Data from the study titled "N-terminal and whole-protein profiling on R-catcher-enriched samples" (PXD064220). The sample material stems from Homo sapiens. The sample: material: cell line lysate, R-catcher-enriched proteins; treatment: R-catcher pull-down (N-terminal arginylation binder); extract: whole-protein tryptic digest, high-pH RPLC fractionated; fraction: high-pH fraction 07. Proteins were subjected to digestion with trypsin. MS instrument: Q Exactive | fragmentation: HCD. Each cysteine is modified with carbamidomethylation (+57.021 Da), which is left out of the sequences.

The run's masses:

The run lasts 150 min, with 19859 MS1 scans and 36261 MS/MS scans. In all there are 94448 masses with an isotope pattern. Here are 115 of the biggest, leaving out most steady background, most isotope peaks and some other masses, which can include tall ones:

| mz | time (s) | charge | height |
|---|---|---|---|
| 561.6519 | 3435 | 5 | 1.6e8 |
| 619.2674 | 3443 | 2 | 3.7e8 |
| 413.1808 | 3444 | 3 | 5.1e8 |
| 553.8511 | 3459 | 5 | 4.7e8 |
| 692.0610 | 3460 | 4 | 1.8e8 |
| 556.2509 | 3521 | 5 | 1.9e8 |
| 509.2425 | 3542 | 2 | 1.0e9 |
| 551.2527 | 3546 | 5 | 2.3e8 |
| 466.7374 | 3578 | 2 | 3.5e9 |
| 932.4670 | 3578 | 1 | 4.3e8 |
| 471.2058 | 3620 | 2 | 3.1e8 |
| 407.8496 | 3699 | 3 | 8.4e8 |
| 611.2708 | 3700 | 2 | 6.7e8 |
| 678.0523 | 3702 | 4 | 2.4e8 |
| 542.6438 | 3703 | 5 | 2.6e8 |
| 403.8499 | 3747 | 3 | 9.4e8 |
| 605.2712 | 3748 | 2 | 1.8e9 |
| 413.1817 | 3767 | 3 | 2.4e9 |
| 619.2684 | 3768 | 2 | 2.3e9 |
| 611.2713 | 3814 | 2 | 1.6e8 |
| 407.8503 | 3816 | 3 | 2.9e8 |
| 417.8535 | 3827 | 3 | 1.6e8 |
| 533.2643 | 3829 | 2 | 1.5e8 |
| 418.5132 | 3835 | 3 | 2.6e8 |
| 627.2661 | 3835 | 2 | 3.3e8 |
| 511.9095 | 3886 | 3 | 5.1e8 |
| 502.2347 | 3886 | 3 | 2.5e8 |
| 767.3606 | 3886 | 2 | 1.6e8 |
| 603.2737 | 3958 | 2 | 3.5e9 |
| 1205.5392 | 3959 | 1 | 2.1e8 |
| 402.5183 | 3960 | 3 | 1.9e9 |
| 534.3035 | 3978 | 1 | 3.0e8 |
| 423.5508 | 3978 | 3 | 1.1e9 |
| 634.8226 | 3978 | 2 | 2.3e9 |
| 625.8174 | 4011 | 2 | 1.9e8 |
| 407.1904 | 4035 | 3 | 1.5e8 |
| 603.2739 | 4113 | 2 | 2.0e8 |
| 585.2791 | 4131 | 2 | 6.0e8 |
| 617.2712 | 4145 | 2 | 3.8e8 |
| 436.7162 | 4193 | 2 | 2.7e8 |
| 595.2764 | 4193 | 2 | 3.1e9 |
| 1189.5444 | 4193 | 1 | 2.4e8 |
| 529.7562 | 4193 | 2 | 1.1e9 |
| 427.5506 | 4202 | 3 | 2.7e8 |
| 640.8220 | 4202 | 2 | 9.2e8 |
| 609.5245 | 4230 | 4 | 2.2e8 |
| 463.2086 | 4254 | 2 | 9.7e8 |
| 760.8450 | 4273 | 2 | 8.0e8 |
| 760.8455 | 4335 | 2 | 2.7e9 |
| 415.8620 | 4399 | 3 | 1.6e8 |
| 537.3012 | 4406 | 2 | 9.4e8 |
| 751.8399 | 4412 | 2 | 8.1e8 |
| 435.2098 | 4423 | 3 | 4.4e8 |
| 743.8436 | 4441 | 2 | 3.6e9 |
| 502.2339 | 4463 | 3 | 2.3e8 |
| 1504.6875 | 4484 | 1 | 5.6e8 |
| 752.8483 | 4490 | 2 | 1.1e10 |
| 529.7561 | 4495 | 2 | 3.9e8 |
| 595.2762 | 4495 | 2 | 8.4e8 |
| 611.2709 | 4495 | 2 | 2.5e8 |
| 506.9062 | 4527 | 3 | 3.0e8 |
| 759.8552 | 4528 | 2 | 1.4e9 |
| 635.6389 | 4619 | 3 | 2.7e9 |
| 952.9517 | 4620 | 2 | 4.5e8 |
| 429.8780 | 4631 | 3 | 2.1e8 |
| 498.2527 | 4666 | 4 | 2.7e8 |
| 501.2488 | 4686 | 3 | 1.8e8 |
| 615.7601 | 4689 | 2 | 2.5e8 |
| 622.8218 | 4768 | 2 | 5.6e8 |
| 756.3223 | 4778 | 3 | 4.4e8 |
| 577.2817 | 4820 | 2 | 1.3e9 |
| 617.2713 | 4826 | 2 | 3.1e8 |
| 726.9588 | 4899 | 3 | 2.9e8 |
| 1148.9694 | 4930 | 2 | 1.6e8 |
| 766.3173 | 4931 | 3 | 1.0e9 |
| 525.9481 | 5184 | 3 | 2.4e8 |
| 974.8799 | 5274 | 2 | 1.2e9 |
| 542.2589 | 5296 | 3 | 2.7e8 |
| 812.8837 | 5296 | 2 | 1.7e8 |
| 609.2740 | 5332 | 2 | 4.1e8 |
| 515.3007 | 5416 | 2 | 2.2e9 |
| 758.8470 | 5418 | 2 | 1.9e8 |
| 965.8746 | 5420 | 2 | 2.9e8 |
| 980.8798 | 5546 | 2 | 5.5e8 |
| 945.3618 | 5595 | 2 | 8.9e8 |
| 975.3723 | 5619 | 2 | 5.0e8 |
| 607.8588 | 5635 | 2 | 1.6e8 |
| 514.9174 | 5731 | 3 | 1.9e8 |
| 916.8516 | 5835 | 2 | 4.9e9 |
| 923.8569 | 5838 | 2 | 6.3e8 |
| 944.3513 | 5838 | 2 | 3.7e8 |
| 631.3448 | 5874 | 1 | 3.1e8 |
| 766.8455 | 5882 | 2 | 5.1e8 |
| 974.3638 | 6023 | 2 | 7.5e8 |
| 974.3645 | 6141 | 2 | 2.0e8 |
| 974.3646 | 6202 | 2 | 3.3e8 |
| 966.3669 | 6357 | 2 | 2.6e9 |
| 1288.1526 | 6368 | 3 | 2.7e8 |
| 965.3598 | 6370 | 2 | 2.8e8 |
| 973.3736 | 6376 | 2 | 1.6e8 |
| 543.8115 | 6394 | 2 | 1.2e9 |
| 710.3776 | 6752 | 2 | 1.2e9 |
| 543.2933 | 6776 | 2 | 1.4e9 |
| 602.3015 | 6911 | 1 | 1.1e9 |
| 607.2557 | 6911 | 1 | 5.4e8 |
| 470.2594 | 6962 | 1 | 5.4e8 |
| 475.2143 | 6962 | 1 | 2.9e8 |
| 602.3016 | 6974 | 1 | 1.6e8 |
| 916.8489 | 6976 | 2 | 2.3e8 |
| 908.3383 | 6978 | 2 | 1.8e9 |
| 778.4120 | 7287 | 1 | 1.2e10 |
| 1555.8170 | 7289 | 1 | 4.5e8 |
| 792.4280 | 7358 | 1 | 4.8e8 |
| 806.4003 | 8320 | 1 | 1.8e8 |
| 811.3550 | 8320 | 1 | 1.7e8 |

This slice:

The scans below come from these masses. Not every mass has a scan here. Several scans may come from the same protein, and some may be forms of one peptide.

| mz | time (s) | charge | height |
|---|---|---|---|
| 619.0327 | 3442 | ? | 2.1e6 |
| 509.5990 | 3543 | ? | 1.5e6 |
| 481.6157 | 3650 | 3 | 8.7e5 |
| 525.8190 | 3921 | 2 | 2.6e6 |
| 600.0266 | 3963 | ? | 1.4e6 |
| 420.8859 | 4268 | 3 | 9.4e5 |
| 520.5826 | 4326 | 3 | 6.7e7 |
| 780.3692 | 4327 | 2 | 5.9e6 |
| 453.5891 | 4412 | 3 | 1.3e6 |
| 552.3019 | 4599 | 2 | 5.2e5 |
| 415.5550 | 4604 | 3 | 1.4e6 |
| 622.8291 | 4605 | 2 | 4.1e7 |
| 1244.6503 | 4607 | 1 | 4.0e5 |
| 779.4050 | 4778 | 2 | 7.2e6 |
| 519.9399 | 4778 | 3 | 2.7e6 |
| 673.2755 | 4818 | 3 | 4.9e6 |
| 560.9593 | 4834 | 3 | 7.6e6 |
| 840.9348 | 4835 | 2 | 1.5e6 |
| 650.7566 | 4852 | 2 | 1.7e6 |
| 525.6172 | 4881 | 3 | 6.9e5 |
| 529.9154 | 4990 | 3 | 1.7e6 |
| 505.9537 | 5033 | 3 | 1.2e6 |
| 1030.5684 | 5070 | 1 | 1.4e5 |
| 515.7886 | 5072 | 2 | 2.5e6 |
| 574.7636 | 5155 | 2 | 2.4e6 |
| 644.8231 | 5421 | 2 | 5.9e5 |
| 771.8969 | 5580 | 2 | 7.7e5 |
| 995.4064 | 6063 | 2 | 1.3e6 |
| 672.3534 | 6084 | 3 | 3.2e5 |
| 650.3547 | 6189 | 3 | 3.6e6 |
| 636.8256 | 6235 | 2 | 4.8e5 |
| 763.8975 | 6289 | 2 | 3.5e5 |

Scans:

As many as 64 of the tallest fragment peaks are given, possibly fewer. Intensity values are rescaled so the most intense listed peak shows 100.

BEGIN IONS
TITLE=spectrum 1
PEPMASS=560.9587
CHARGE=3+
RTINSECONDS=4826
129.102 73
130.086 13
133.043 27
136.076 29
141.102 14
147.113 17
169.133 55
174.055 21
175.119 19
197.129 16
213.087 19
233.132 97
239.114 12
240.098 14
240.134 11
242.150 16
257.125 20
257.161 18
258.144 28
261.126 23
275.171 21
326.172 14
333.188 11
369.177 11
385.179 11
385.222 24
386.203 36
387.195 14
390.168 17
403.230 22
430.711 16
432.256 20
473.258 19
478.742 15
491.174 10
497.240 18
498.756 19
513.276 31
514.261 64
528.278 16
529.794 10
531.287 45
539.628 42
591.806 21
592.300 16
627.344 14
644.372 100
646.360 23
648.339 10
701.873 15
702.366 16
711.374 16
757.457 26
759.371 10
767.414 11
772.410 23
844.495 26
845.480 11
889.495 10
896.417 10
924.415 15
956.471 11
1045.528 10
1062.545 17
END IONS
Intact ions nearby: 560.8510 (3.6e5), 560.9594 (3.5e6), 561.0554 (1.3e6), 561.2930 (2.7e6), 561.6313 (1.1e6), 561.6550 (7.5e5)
Proposed peptide: M(ox)LETKW(diox)SLLQQQK
Match probability: 0.90
Interpreted peaks:
y5	644.372
a2	233.132
y1-H2O	129.102
y4-NH3	514.261
y4	531.287
parent-CH4SO+++	539.628
y3-NH3	386.203
y4-H2O	513.276
y2-NH3	258.144
y6	757.457
y7	844.495
y3-H2O	385.222
b2	261.126
y10++	646.360
y3	403.230
y2	275.171
QQ internal	257.125
y2-H2O	257.161
y1	147.113
y8	1062.545
b3	390.168
LQ internal	242.150
y11-NH3++	702.366
b2-CH4SO	197.129
y11-H2O++	701.873
b7	924.415
b3-CH4SO	326.172
y5-NH3	627.344
y1-NH3	130.086
y12++	767.414
b12-NH3++	759.371
y8-NH3	1045.528
a7	896.417

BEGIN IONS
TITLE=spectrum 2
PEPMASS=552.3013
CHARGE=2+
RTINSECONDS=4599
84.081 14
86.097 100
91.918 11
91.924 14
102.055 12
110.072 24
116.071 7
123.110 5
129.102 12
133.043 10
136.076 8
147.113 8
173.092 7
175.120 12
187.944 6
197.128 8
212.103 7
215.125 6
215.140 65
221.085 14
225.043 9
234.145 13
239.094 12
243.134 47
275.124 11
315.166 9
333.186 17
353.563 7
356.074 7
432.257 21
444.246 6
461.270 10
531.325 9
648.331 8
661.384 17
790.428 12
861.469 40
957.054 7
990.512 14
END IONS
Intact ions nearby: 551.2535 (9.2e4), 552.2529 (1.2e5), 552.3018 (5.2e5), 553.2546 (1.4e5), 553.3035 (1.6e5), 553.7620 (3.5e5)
Proposed peptide: LEAESLNISK
Match probability: 0.99
Interpreted peaks:
immonium L/I	86.097
a2	215.140
b2	243.134
y8	861.469
y6	661.384
y9	990.512
immonium K-NH3	84.081
y2	234.145
immonium E	102.055
y7	790.428
y1-H2O	129.102
y4	461.270
SLN internal	315.166
y1	147.113
y4-NH3	444.246

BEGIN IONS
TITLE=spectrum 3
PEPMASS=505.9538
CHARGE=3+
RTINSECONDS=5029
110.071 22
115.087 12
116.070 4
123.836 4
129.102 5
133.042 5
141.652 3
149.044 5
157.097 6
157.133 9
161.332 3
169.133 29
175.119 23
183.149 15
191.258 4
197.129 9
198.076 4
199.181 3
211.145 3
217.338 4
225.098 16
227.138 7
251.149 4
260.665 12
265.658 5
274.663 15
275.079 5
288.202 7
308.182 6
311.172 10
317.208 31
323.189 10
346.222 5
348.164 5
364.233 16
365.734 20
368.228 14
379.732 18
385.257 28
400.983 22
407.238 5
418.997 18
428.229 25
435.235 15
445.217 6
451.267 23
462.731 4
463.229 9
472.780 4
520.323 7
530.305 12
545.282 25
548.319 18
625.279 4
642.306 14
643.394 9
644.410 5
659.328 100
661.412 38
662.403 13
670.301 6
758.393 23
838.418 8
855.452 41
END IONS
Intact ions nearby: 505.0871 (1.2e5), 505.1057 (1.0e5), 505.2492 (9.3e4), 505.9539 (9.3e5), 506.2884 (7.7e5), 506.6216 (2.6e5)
Proposed peptide: LLHSPIPVNCPIR
Match probability: 0.99
Interpreted peaks:
y5	659.328
y7	855.452
PV-CO internal	169.133
y3	385.257
y7++	428.229
y4	545.282
y6	758.393
b4	451.267
y1	175.119
immonium H	110.071
b7++	379.732
b5	548.319
b3	364.233
HS internal	225.098
LHSP internal	435.235
b5++	274.663
PI-CO internal	183.149
y5-NH3	642.306
y3-NH3	368.228
b5-H2O	530.305
PVN internal	311.172
PV internal	197.129
b6-H2O	643.394
y7-NH3	838.418
y2	288.202
a5	520.323
b5-H2O++	265.658
immonium C(cam)	133.042
b3-H2O	346.222
NC internal	275.079
LH internal	251.149
PI internal	211.145
a2	199.181

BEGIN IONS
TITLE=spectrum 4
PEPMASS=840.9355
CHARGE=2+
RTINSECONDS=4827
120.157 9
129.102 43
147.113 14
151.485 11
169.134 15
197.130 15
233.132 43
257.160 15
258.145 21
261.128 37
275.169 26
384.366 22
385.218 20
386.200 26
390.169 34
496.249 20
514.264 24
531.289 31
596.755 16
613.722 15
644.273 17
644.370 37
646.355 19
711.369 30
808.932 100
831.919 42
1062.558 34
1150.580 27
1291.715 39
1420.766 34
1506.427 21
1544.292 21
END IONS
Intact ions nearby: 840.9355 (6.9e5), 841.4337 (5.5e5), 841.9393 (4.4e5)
Same neutral mass as scan 1, in a different charge state and at about the same time. Shared peaks include scan 1's b2, b3, y1, y2, y4, y5, y8 and y10++.
Proposed peptide: M(ox)LETKW(diox)SLLQQQK
Match probability: 0.85
Interpreted peaks:
parent-CH4SO++	808.932
a2	233.132
y1-H2O	129.102
parent-H2O++	831.919
y10	1291.715
y5	644.370
b2	261.128
b3	390.169
y8	1062.558
y4	531.289
b9	1150.580
y2	275.169
y3-NH3	386.200
y4-NH3	514.264
y2-NH3	258.145
y3-H2O	385.218
y10++	646.355
y2-H2O	257.160
b2-CH4SO	197.130
y1	147.113

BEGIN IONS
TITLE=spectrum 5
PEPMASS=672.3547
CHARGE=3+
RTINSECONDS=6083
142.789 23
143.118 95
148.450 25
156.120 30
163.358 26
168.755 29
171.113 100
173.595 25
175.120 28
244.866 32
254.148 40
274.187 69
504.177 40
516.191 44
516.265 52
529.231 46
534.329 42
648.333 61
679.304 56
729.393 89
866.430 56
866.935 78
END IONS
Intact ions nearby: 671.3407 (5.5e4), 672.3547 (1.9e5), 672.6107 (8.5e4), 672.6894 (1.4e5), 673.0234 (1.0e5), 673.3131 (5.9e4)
Proposed peptide: AVLGTLLNLM(ox)EDPDKDVR
Match probability: 0.90
Interpreted peaks:
b2	171.113
a2	143.118
y6	729.393
y15++ 13C	866.935
y2	274.187
y15++	866.430
y1	175.120

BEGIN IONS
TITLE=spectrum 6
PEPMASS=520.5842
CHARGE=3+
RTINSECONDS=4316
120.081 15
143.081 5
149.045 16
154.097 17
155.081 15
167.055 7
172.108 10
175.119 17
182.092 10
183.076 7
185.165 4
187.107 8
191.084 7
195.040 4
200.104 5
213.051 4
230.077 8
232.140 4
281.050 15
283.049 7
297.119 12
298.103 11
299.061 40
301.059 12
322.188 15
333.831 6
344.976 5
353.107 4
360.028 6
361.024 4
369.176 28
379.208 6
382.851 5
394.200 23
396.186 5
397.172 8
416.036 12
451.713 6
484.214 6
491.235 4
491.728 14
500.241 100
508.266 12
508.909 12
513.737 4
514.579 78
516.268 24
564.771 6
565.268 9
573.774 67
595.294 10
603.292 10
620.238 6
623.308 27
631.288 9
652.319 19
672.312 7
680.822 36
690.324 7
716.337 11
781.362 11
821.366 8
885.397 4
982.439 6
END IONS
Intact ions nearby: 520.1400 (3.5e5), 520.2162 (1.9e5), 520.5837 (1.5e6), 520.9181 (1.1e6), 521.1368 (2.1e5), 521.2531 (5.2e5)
Proposed peptide: QADVFPDRDHFGR
Match probability: 0.99
Interpreted peaks:
y8++	500.241
parent-H2O+++	514.579
y9++	573.774
y11++	680.822
y10++	623.308
y4	516.268
y6++	394.200
y1	175.119
immonium F	120.081
y8-NH3++	491.728
b3-H2O	297.119
y12++	716.337
b3-NH3	298.103
a2	172.108
b2-H2O	182.092
y5	631.288
b4-NH3	397.172
b2-NH3	183.076
y11-NH3++	672.312
y8-NH3	982.439
y9-H2O++	564.771
PDRD internal	484.214
y3	379.208
y7++	451.713
b4-H2O	396.186
b2	200.104
y8-H2O++	491.235
b9-H2O++	513.737
y7-NH3	885.397
y2	232.140

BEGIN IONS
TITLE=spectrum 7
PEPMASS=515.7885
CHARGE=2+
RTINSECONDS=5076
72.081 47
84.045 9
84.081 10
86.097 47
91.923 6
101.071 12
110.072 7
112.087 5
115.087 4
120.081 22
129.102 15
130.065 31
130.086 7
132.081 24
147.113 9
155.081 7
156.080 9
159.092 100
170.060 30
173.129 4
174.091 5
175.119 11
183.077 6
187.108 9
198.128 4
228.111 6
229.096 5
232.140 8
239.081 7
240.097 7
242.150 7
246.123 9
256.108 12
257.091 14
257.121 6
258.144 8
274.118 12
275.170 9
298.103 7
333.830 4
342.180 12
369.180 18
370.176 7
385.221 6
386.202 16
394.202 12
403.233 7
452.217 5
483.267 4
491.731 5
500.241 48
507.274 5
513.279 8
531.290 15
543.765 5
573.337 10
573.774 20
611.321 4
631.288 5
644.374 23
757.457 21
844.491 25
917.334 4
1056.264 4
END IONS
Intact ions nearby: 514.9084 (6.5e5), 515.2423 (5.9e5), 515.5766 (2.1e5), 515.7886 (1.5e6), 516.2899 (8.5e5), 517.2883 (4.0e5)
Relative to scan 1, the neutral mass is about 650.29 Da lighter. The peaks in common include that scan's y1, y2, y3, y4, y5, y6 and y7. Shifted by that mass: scan 1's b7 to 274.118 (b2 here).
Proposed peptide: WSLLQQQK
Match probability: 0.99
Interpreted peaks:
immonium W	159.092
immonium L/I	86.097
y7	844.491
y5	644.374
y6	757.457
y3-NH3	386.202
y1-H2O	129.102
y4	531.290
immonium Q	101.071
b2	274.118
b2-H2O	256.108
immonium K-NH3	84.081
immonium Q-NH3	84.045
a2	246.123
y2	275.170
y1	147.113
y4-H2O	513.279
y2-NH3	258.144
y3	403.233
y1-NH3	130.086
y3-H2O	385.221
parent-NH3++	507.274
b5-NH3	611.321

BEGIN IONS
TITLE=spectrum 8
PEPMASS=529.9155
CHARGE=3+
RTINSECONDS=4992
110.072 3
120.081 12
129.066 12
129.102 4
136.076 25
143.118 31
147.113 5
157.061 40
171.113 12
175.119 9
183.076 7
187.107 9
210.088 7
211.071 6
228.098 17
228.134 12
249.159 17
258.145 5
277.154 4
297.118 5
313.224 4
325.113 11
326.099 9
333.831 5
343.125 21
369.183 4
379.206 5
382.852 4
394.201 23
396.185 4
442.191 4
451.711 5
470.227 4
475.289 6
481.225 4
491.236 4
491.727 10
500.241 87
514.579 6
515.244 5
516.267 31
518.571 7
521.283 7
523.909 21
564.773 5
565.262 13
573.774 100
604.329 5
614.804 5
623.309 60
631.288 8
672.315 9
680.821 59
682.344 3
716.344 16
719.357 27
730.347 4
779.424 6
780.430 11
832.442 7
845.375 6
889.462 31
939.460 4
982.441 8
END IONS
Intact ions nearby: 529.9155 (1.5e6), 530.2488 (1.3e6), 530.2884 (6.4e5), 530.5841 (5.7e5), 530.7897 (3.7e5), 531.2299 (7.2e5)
Against scan 6, the neutral mass is about 27.99 Da heavier. Shared peaks include scan 6's y5, y6++, y7++, y8++, y9++, y10++, y11++ and y12++. Moved by the same mass: scan 6's b2 to 228.098.
Proposed peptide: (fo)-QADVFPDRDHFGR
Match probability: 0.80
Interpreted peaks:
y9++	573.774
y8++	500.241
y10++	623.309
y11++	680.821
b1	157.061
y4	516.267
y6++	394.201
parent-H2O+++	523.909
b3	343.125
b2	228.098
y12++	716.344
y9-NH3++	565.262
a1	129.066
immonium F	120.081
b3-H2O	325.113
y8-NH3++	491.727
y1	175.119
y11-NH3++	672.315
b3-NH3	326.099
y5	631.288
y8-NH3	982.441
b2-H2O	210.088
b2-NH3	211.071
y7++	451.711
y9-H2O++	564.773
y3	379.206
y8-H2O++	491.236
b4	442.191
immonium H	110.072

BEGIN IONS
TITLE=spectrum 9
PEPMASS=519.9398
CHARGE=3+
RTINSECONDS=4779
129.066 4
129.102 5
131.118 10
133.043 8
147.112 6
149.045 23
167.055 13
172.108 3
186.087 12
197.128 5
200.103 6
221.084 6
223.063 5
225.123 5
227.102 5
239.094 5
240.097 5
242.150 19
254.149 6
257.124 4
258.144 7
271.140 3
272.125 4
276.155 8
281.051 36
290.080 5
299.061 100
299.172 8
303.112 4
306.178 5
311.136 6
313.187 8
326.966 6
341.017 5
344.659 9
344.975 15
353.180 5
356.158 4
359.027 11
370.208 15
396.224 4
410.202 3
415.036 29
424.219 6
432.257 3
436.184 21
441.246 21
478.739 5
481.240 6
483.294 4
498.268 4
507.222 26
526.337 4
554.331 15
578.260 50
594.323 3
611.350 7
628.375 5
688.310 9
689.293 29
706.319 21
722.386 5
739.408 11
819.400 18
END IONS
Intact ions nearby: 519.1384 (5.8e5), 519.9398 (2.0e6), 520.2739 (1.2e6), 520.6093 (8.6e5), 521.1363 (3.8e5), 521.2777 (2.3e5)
Proposed peptide: LQQALGQLQAACEK
Match probability: 0.99
Interpreted peaks:
y5	578.260
y6-NH3	689.293
y4	507.222
y6	706.319
b4	441.246
y3	436.184
b2	242.150
y7	819.400
b3	370.208
b5	554.331
GQ internal	186.087
b7	739.408
y6-H2O++	344.659
y6-H2O	688.310
LGQ internal	299.172
QAL internal	313.187
immonium C(cam)	133.043
y2	276.155
b6	611.350
y2-H2O	258.144
QA internal	200.103
b4-NH3	424.219
y1	147.112
y1-H2O	129.102
b2-NH3	225.123
CE internal	290.080
b7-NH3	722.386
b3-NH3	353.180
QQ internal	257.124
AAC internal	303.112
a5	526.337
b6-NH3	594.323
QA-CO internal	172.108
y7++	410.202
QAA internal	271.140

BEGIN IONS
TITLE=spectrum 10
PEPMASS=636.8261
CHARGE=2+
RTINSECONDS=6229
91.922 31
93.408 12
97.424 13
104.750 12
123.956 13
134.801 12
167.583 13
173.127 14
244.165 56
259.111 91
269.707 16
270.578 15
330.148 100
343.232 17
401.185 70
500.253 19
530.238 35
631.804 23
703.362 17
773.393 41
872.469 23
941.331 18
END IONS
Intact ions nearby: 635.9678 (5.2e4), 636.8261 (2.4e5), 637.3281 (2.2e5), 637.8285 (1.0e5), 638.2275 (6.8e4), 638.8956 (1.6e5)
Proposed peptide: (fo)-MVAAVACAQVPK
Match probability: 0.90
Interpreted peaks:
b3	330.148
b2	259.111
b4	401.185
y2	244.165
y7	773.393
y8	872.469
b5	500.253
y3	343.232

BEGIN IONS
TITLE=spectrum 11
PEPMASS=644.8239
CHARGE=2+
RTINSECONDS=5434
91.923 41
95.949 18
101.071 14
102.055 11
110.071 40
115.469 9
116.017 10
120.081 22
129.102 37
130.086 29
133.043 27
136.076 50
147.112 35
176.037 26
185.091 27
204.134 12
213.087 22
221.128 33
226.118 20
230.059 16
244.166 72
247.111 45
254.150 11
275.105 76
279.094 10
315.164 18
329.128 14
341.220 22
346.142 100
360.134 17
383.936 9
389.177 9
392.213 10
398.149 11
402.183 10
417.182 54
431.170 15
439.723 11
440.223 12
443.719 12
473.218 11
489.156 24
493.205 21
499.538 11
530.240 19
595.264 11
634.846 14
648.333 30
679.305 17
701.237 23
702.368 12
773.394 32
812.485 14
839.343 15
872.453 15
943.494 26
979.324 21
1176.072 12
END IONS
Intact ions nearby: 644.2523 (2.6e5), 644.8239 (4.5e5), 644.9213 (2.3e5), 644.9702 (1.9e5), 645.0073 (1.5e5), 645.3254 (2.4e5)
Against scan 10, the neutral mass is about 16.00 Da heavier. The peaks in common include scan 10's y2, y7 and y8. Moved by the same mass: that scan's b2 to 275.105, b3 to 346.142, b4 to 417.182.
Proposed peptide: (fo)-M(ox)VAAVACAQVPK
Match probability: 0.90
Interpreted peaks:
b3	346.142
b2	275.105
y2	244.166
b4	417.182
a2	247.111
y1-H2O	129.102
y1	147.112
y7	773.394
y1-NH3	130.086
immonium C(cam)	133.043
y9	943.494
b1	176.037
VAAV internal	341.220
CAQ internal	360.134
ACAQ internal	431.170
y8	872.453
immonium Q	101.071
y6	702.368

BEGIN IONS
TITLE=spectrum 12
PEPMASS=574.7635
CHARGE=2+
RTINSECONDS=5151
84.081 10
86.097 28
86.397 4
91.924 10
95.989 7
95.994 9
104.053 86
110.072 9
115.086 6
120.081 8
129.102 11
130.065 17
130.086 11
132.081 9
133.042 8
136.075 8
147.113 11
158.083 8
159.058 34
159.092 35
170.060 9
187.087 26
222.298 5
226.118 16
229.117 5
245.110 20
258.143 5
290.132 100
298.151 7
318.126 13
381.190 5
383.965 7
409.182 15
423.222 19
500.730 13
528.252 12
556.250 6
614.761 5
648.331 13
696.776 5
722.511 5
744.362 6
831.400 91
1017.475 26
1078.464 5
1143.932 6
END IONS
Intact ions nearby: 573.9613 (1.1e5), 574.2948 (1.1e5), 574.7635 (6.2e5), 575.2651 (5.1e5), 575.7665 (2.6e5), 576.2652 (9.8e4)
Proposed peptide: MWSEPFHSK
Match probability: 0.95
Interpreted peaks:
a2	290.132
y7	831.400
immonium M	104.053
immonium W	159.092
y8	1017.475
y8-NH3++	500.730
b2	318.126
y1-H2O	129.102
y1-NH3	130.086
y1	147.113
immonium K-NH3	84.081
immonium H	110.072
immonium F	120.081
y6	744.362

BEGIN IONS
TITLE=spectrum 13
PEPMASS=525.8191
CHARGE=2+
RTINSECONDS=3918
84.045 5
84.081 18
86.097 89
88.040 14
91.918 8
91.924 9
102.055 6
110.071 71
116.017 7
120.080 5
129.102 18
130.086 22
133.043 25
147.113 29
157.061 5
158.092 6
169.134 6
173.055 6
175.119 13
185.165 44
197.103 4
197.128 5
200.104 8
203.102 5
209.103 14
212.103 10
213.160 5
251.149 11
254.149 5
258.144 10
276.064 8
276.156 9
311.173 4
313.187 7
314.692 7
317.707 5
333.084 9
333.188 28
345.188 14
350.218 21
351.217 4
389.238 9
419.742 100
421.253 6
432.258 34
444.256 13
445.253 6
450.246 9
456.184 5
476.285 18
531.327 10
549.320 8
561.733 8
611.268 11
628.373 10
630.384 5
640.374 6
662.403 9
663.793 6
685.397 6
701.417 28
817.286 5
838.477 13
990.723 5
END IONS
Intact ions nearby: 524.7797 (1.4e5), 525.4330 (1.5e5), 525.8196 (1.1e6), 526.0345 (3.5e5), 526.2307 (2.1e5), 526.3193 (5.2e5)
Proposed peptide: VLHAQILEK
Match probability: 0.99
Interpreted peaks:
y7++	419.742
immonium L/I	86.097
immonium H	110.071
a2	185.165
y1	147.113
y6	701.417
y1-NH3	130.086
b3	350.218
immonium K-NH3	84.081
y1-H2O	129.102
y8++	476.285
HA internal	209.103
b8-NH3++	444.256
y7	838.477
LH internal	251.149
y2-H2O	258.144
y2	276.156
LHAQ internal	450.246
b6	662.403
y3	389.238
AQ internal	200.104
b5	549.320
AQI internal	313.187
b4	421.253
immonium E	102.055
b2	213.160
y5	630.384
immonium E-H2O	84.045
y6++	351.217

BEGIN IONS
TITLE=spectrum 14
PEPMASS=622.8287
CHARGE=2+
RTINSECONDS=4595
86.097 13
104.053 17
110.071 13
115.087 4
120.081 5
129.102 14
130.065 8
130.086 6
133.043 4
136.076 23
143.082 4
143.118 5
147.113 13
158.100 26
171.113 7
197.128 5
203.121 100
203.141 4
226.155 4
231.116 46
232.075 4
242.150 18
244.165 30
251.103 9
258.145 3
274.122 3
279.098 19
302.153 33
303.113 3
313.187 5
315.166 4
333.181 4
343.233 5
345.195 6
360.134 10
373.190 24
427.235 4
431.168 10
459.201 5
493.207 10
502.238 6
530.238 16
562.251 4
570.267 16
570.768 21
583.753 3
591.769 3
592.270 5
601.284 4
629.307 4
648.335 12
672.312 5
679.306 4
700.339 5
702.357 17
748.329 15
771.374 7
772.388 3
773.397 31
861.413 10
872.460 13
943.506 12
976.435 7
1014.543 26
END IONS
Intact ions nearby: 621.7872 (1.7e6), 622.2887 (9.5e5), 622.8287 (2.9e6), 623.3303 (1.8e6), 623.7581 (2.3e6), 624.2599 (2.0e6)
Relative to scan 10, the neutral mass is about 27.99 Da lighter. The peaks in common include scan 10's y2, y3, y7 and y8. Moved by the same mass: that scan's b2 to 231.116, b3 to 302.153, b4 to 373.190.
Proposed peptide: MVAAVACAQVPK
Match probability: 0.99
Interpreted peaks:
a2	203.121
b2	231.116
b3	302.153
y7	773.397
y2	244.165
y10	1014.543
b4	373.190
VAA internal	242.150
immonium M	104.053
y6	702.357
y1-H2O	129.102
y8	872.460
y1	147.113
y9	943.506
CAQ internal	360.134
ACAQ internal	431.168
VA internal	171.113
y1-NH3	130.086
a4	345.195
VA-CO internal	143.118
CAQV internal	459.201
AAVA internal	313.187
VP internal	197.128
y3	343.233
AA internal	143.082
AC internal	232.075
y2-H2O	226.155
AA-CO internal	115.087
immonium C(cam)	133.043
ACA internal	303.113

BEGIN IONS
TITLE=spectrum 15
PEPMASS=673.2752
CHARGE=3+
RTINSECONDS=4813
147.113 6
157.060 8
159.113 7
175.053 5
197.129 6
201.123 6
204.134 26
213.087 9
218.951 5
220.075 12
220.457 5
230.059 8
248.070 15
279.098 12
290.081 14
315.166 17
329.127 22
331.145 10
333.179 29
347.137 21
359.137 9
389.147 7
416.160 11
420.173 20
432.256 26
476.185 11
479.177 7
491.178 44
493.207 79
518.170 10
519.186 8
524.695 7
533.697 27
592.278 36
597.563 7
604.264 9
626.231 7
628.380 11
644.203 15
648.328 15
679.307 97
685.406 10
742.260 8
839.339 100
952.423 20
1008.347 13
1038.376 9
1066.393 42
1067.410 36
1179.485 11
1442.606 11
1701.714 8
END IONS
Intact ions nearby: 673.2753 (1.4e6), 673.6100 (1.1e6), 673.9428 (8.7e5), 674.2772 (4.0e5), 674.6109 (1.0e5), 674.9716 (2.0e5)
Proposed peptide: SVCRNCECLSCIDCGK
Match probability: 0.75
Interpreted peaks:
y7	839.339
b8	1066.393
y5	592.278
b8++	533.697
y2	204.134
b3-H2O	329.127
b3	347.137
y7++	420.173
y8	952.423
CID internal	389.147
a2	159.113
b8-H2O++	524.695
y1	147.113

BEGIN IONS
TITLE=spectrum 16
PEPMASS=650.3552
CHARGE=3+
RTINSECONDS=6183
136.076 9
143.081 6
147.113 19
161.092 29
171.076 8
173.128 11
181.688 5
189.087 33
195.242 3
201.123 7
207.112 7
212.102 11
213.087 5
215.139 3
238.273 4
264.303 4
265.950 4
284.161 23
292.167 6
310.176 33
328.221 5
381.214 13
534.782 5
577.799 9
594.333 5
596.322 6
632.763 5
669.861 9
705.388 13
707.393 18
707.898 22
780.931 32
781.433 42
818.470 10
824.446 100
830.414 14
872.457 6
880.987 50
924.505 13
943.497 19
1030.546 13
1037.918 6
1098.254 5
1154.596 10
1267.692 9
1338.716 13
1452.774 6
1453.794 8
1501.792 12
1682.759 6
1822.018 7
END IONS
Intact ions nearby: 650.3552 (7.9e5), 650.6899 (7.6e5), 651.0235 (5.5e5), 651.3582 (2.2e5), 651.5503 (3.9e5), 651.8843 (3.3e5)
Proposed peptide: TSLSFLNRPDLPNLAYK
Match probability: 0.99
Interpreted peaks:
y14++	824.446
y15++	880.987
y13++ 13C	781.433
b2	189.087
y2	310.176
y13++	780.931
a2	161.092
b3-H2O	284.161
y12++ 13C	707.898
y1	147.113
y12++	707.393
y6	705.388
y9	1030.546
y3	381.214
y16++	924.505
SL-CO internal	173.128
PN internal	212.102
y7	818.470
immonium Y	136.076
b2-H2O	171.076
SL internal	201.123
y2-H2O	292.167
PD internal	213.087

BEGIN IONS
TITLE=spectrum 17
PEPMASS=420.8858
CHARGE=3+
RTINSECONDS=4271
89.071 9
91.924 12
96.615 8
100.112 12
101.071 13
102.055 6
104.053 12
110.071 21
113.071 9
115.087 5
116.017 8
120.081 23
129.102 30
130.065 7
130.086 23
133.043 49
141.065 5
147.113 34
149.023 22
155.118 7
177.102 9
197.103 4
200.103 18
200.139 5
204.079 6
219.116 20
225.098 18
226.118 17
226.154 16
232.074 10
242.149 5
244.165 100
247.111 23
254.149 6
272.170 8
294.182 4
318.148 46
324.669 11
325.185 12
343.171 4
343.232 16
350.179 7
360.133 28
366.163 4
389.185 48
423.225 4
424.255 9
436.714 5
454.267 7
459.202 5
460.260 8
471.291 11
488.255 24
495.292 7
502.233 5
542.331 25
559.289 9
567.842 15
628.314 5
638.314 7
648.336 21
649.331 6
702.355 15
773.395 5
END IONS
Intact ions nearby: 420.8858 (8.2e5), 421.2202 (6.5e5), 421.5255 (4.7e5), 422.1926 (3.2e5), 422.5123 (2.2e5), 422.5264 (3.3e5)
Compared with scan 14, the neutral mass is about 15.99 Da heavier. Shared peaks include scan 14's y1, y2, y3, y6 and y7. Shifted by that mass: scan 14's b2 to 247.111, b3 to 318.148, b4 to 389.185.
Proposed peptide: M(ox)VAAVACAQVPK
Match probability: 0.99
Interpreted peaks:
y2	244.165
immonium C(cam)	133.043
b4	389.185
b3	318.148
y1	147.113
y1-H2O	129.102
CAQ internal	360.133
y5	542.331
b5	488.255
b2	247.111
y1-NH3	130.086
a2	219.116
AQ internal	200.103
y3	343.232
y2-H2O	226.154
y6	702.355
immonium Q	101.071
immonium M	104.053
b4-CH4SO	325.185
y4	471.291
AC internal	232.074
b6	559.289
b5-CH4SO	424.255
a5	460.260
y4-NH3	454.267
b6-CH4SO	495.292
AC-CO internal	204.079
b3-CH4SO	254.149
VAA internal	242.149
y7	773.395
CAQV internal	459.202
y6-NH3++	343.171

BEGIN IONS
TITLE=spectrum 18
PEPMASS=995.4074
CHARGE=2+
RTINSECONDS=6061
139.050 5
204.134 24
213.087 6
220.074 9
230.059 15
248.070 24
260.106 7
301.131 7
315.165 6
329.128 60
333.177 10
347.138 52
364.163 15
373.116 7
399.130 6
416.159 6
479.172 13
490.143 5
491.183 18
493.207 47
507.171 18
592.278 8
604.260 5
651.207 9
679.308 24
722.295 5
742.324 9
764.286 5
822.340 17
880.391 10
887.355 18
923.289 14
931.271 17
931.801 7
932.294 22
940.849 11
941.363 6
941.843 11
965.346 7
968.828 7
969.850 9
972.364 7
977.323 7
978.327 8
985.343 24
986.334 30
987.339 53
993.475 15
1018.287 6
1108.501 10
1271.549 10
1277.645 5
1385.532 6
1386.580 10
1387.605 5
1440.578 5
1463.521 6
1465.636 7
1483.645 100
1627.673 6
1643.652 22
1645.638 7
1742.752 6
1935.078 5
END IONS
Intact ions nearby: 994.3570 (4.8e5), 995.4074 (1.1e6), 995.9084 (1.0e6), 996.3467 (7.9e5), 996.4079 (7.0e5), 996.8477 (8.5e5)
Proposed peptide: VSCCAHCPNEPSTSPMR
Match probability: 0.60
Interpreted peaks:
y13	1483.645
b3-H2O	329.128
b3	347.138
y14	1643.652
b4	507.171
y14++	822.340
a4	479.172
y13++	742.324
y13-H2O	1465.636

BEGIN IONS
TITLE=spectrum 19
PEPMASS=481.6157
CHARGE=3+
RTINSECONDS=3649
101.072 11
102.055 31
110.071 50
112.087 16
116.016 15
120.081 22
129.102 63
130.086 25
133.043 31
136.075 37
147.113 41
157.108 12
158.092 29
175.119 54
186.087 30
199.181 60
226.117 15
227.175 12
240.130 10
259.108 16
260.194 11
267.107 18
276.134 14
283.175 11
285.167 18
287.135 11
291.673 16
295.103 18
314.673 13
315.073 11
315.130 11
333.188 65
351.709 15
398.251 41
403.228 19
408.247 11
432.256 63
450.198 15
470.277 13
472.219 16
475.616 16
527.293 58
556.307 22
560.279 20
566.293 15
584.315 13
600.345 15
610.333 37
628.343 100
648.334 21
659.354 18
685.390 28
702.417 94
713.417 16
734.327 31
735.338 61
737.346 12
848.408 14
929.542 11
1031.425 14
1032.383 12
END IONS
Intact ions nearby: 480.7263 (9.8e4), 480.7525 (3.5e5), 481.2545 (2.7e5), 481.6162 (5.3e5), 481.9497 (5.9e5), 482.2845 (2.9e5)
Proposed peptide: RQLETLGQEKLK
Match probability: 0.99
Interpreted peaks:
b5	628.343
y6	702.417
y1-H2O	129.102
b4	527.293
b3	398.251
y1	147.113
b5-H2O	610.333
immonium E	102.055
y6-NH3	685.390
y1-NH3	130.086
b2	285.167
immonium R-NH3	112.087
parent-H2O+++	475.616
y6++	351.709
a5	600.345
b5++	314.673
y7++	408.247
immonium Q	101.072
y2	260.194
GQE internal	315.130

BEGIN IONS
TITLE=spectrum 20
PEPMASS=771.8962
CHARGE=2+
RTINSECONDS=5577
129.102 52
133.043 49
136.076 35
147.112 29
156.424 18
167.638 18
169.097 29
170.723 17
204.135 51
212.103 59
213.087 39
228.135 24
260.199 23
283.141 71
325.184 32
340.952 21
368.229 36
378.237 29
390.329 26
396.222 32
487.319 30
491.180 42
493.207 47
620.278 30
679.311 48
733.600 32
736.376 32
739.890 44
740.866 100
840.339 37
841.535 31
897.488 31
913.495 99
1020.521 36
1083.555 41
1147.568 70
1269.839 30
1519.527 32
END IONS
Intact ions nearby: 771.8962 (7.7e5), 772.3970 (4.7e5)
Proposed peptide: APNISM(ox)PDVDLNLK
Match probability: 0.99
Interpreted peaks:
y8	913.495
b3	283.141
y10	1147.568
y1-H2O	129.102
parent-CH4SO++	739.890
a4	368.229
y13++	736.376
b4	396.222
y4	487.319
y1	147.112
b2	169.097
y2	260.199

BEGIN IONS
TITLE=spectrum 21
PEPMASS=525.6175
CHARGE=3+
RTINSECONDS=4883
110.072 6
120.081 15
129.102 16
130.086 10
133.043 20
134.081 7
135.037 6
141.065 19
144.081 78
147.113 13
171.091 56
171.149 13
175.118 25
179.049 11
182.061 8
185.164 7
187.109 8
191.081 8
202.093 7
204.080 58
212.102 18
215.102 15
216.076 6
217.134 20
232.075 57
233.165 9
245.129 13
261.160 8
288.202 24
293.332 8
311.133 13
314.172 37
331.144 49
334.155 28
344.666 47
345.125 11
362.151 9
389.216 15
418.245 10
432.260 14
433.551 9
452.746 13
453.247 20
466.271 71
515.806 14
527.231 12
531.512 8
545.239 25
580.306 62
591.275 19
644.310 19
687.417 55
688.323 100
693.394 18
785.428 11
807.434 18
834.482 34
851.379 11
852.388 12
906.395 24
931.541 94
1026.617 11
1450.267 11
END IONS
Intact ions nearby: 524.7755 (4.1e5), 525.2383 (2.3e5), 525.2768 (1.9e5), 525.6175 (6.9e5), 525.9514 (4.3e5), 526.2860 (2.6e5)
Proposed peptide: CAVVDVPFGGAKAGVK
Match probability: 0.90
Interpreted peaks:
y10	931.541
y10++	466.271
a2	204.080
b2	232.075
y8	687.417
b3	331.144
VVD internal	314.172
y9	834.482
b5	545.239
a1	133.043
b6	644.310
y1-H2O	129.102
immonium F	120.081
y11++	515.806
y1	147.113
b5-H2O	527.231
y1-NH3	130.086

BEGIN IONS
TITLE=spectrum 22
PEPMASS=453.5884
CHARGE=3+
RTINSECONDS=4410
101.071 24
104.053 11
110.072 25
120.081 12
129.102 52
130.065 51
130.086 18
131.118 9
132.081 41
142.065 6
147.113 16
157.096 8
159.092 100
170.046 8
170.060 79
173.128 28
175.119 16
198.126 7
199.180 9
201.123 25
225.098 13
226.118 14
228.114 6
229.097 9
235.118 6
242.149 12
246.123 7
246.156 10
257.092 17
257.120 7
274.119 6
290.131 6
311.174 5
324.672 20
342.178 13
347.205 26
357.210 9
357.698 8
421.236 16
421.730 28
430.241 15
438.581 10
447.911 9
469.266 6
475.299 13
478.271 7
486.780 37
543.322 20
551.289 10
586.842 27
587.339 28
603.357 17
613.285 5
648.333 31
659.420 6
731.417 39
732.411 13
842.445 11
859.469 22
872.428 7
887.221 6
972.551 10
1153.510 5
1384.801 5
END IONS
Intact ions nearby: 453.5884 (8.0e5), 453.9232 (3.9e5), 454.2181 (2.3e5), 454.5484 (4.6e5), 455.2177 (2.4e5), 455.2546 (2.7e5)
Compared with scan 7, this peptide measures about 328.18 Da heavier. Recurring here: scan 7's b2. Moved by the same mass: scan 7's y1 to 475.299 (y4 here), y2 to 603.357 (y5 here), y3 to 731.417 (y6 here), y4 to 859.469 (y7 here), y5 to 972.551 (y8 here).
Proposed peptide: WSLLQQQKTAR
Match probability: 0.99
Interpreted peaks:
immonium W	159.092
y6	731.417
y8++	486.780
y7-NH3++	421.730
y10++ 13C	587.339
y10++	586.842
y3	347.205
immonium Q	101.071
y7	859.469
y9++	543.322
y5	603.357
y7-H2O++	421.236
y1	175.119
y7++	430.241
y4	475.299
y7-NH3	842.445
y2	246.156
y8	972.551
parent-NH3+++	447.911
y6-H2O++	357.210
y6-NH3++	357.698
y8-NH3++	478.271
a2	246.123
b2	274.119

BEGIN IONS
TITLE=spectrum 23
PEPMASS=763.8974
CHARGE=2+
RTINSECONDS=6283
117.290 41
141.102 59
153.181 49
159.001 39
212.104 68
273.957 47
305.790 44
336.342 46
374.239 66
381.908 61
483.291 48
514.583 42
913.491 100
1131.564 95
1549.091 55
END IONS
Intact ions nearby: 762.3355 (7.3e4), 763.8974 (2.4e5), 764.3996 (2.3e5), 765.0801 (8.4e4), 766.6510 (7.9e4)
Proposed peptide: APNISMPDVDLNLK
Match probability: 0.60
Interpreted peaks:
y8	913.491
y10	1131.564
y3	374.239
a2	141.102

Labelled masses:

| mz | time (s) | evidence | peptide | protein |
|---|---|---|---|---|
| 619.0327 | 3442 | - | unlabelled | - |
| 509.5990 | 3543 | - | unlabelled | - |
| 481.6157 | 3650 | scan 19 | RQLETLGQEKLK | KRT8 (or a close relative) |
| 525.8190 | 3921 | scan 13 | VLHAQILEK | AMOTL2 |
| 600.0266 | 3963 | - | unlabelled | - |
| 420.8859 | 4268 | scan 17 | M(ox)VAAVACAQVPK | MCCC2 |
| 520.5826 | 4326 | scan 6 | QADVFPDRDHFGR | MCCC2 |
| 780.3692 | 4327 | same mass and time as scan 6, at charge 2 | QADVFPDRDHFGR | MCCC2 |
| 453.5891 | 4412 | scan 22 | WSLLQQQKTAR | KRT8 (or a close relative) |
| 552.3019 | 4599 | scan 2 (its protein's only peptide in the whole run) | LEAESLNISK | NCKAP5L (rests on one peptide) |
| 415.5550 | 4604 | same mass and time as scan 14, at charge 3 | MVAAVACAQVPK | MCCC2 |
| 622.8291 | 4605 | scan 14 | MVAAVACAQVPK | MCCC2 |
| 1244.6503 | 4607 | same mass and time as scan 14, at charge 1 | MVAAVACAQVPK | MCCC2 |
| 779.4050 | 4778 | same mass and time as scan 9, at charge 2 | LQQALGQLQAACEK | AMOTL2 |
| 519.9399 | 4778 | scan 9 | LQQALGQLQAACEK | AMOTL2 |
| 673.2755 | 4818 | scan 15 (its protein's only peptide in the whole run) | SVCRNCECLSCIDCGK (uncertain) | LYAR, if the peptide is right (rests on one peptide) |
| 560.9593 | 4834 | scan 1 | M(ox)LETKW(diox)SLLQQQK | KRT8 (or a close relative) |
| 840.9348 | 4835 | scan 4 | M(ox)LETKW(diox)SLLQQQK | KRT8 (or a close relative) |
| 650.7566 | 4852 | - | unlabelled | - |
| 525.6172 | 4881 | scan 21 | CAVVDVPFGGAKAGVK | GLUD1 (or a close relative) |
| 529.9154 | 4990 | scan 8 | (fo)-QADVFPDRDHFGR (uncertain) | MCCC2, if the peptide is right |
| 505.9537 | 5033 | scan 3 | LLHSPIPVNCPIR | ABHD10 |
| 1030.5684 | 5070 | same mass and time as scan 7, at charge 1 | WSLLQQQK | KRT8 (or a close relative) |
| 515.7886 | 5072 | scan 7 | WSLLQQQK | KRT8 (or a close relative) |
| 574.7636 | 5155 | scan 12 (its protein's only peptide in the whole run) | MWSEPFHSK | SPPL3 (rests on one peptide) |
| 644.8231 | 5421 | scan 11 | (fo)-M(ox)VAAVACAQVPK | MCCC2 |
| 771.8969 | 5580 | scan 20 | APNISM(ox)PDVDLNLK | AHNAK |
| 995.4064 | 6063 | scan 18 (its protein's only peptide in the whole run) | VSCCAHCPNEPSTSPMR (uncertain) | MARF1, if the peptide is right (rests on one peptide) |
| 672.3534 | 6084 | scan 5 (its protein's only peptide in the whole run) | AVLGTLLNLM(ox)EDPDKDVR | ATR (rests on one peptide) |
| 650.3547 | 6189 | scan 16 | TSLSFLNRPDLPNLAYK | ABHD10 |
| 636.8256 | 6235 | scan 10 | (fo)-MVAAVACAQVPK | MCCC2 |
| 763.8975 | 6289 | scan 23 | APNISMPDVDLNLK (uncertain) | AHNAK, if the peptide is right |

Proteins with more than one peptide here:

- Scans 1, 4, 7, 19 and 22: 4 peptides of Keratin, type II cytoskeletal 8 (KRT8, P05787). These scans cover residues 118-133 and 149-160 of its 483 residues.
- Scans 3 and 16: 2 peptides of Palmitoyl-protein thioesterase ABHD10, mitochondrial (ABHD10, Q9NUJ1). These scans cover residues 53-69 and 230-242 of its 306 residues.
- Scans 6, 10, 11, 14 and 17: 2 peptides of Methylcrotonoyl-CoA carboxylase beta chain, mitochondrial (MCCC2, Q9HCC0). These scans cover residues 181-193 and 425-436 of its 563 residues. Scan 8 may belong here too.
- Scans 9 and 13: 2 peptides of Angiomotin-like protein 2 (AMOTL2, Q9Y2J4). These scans cover residues 489-502 and 631-639 of its 779 residues.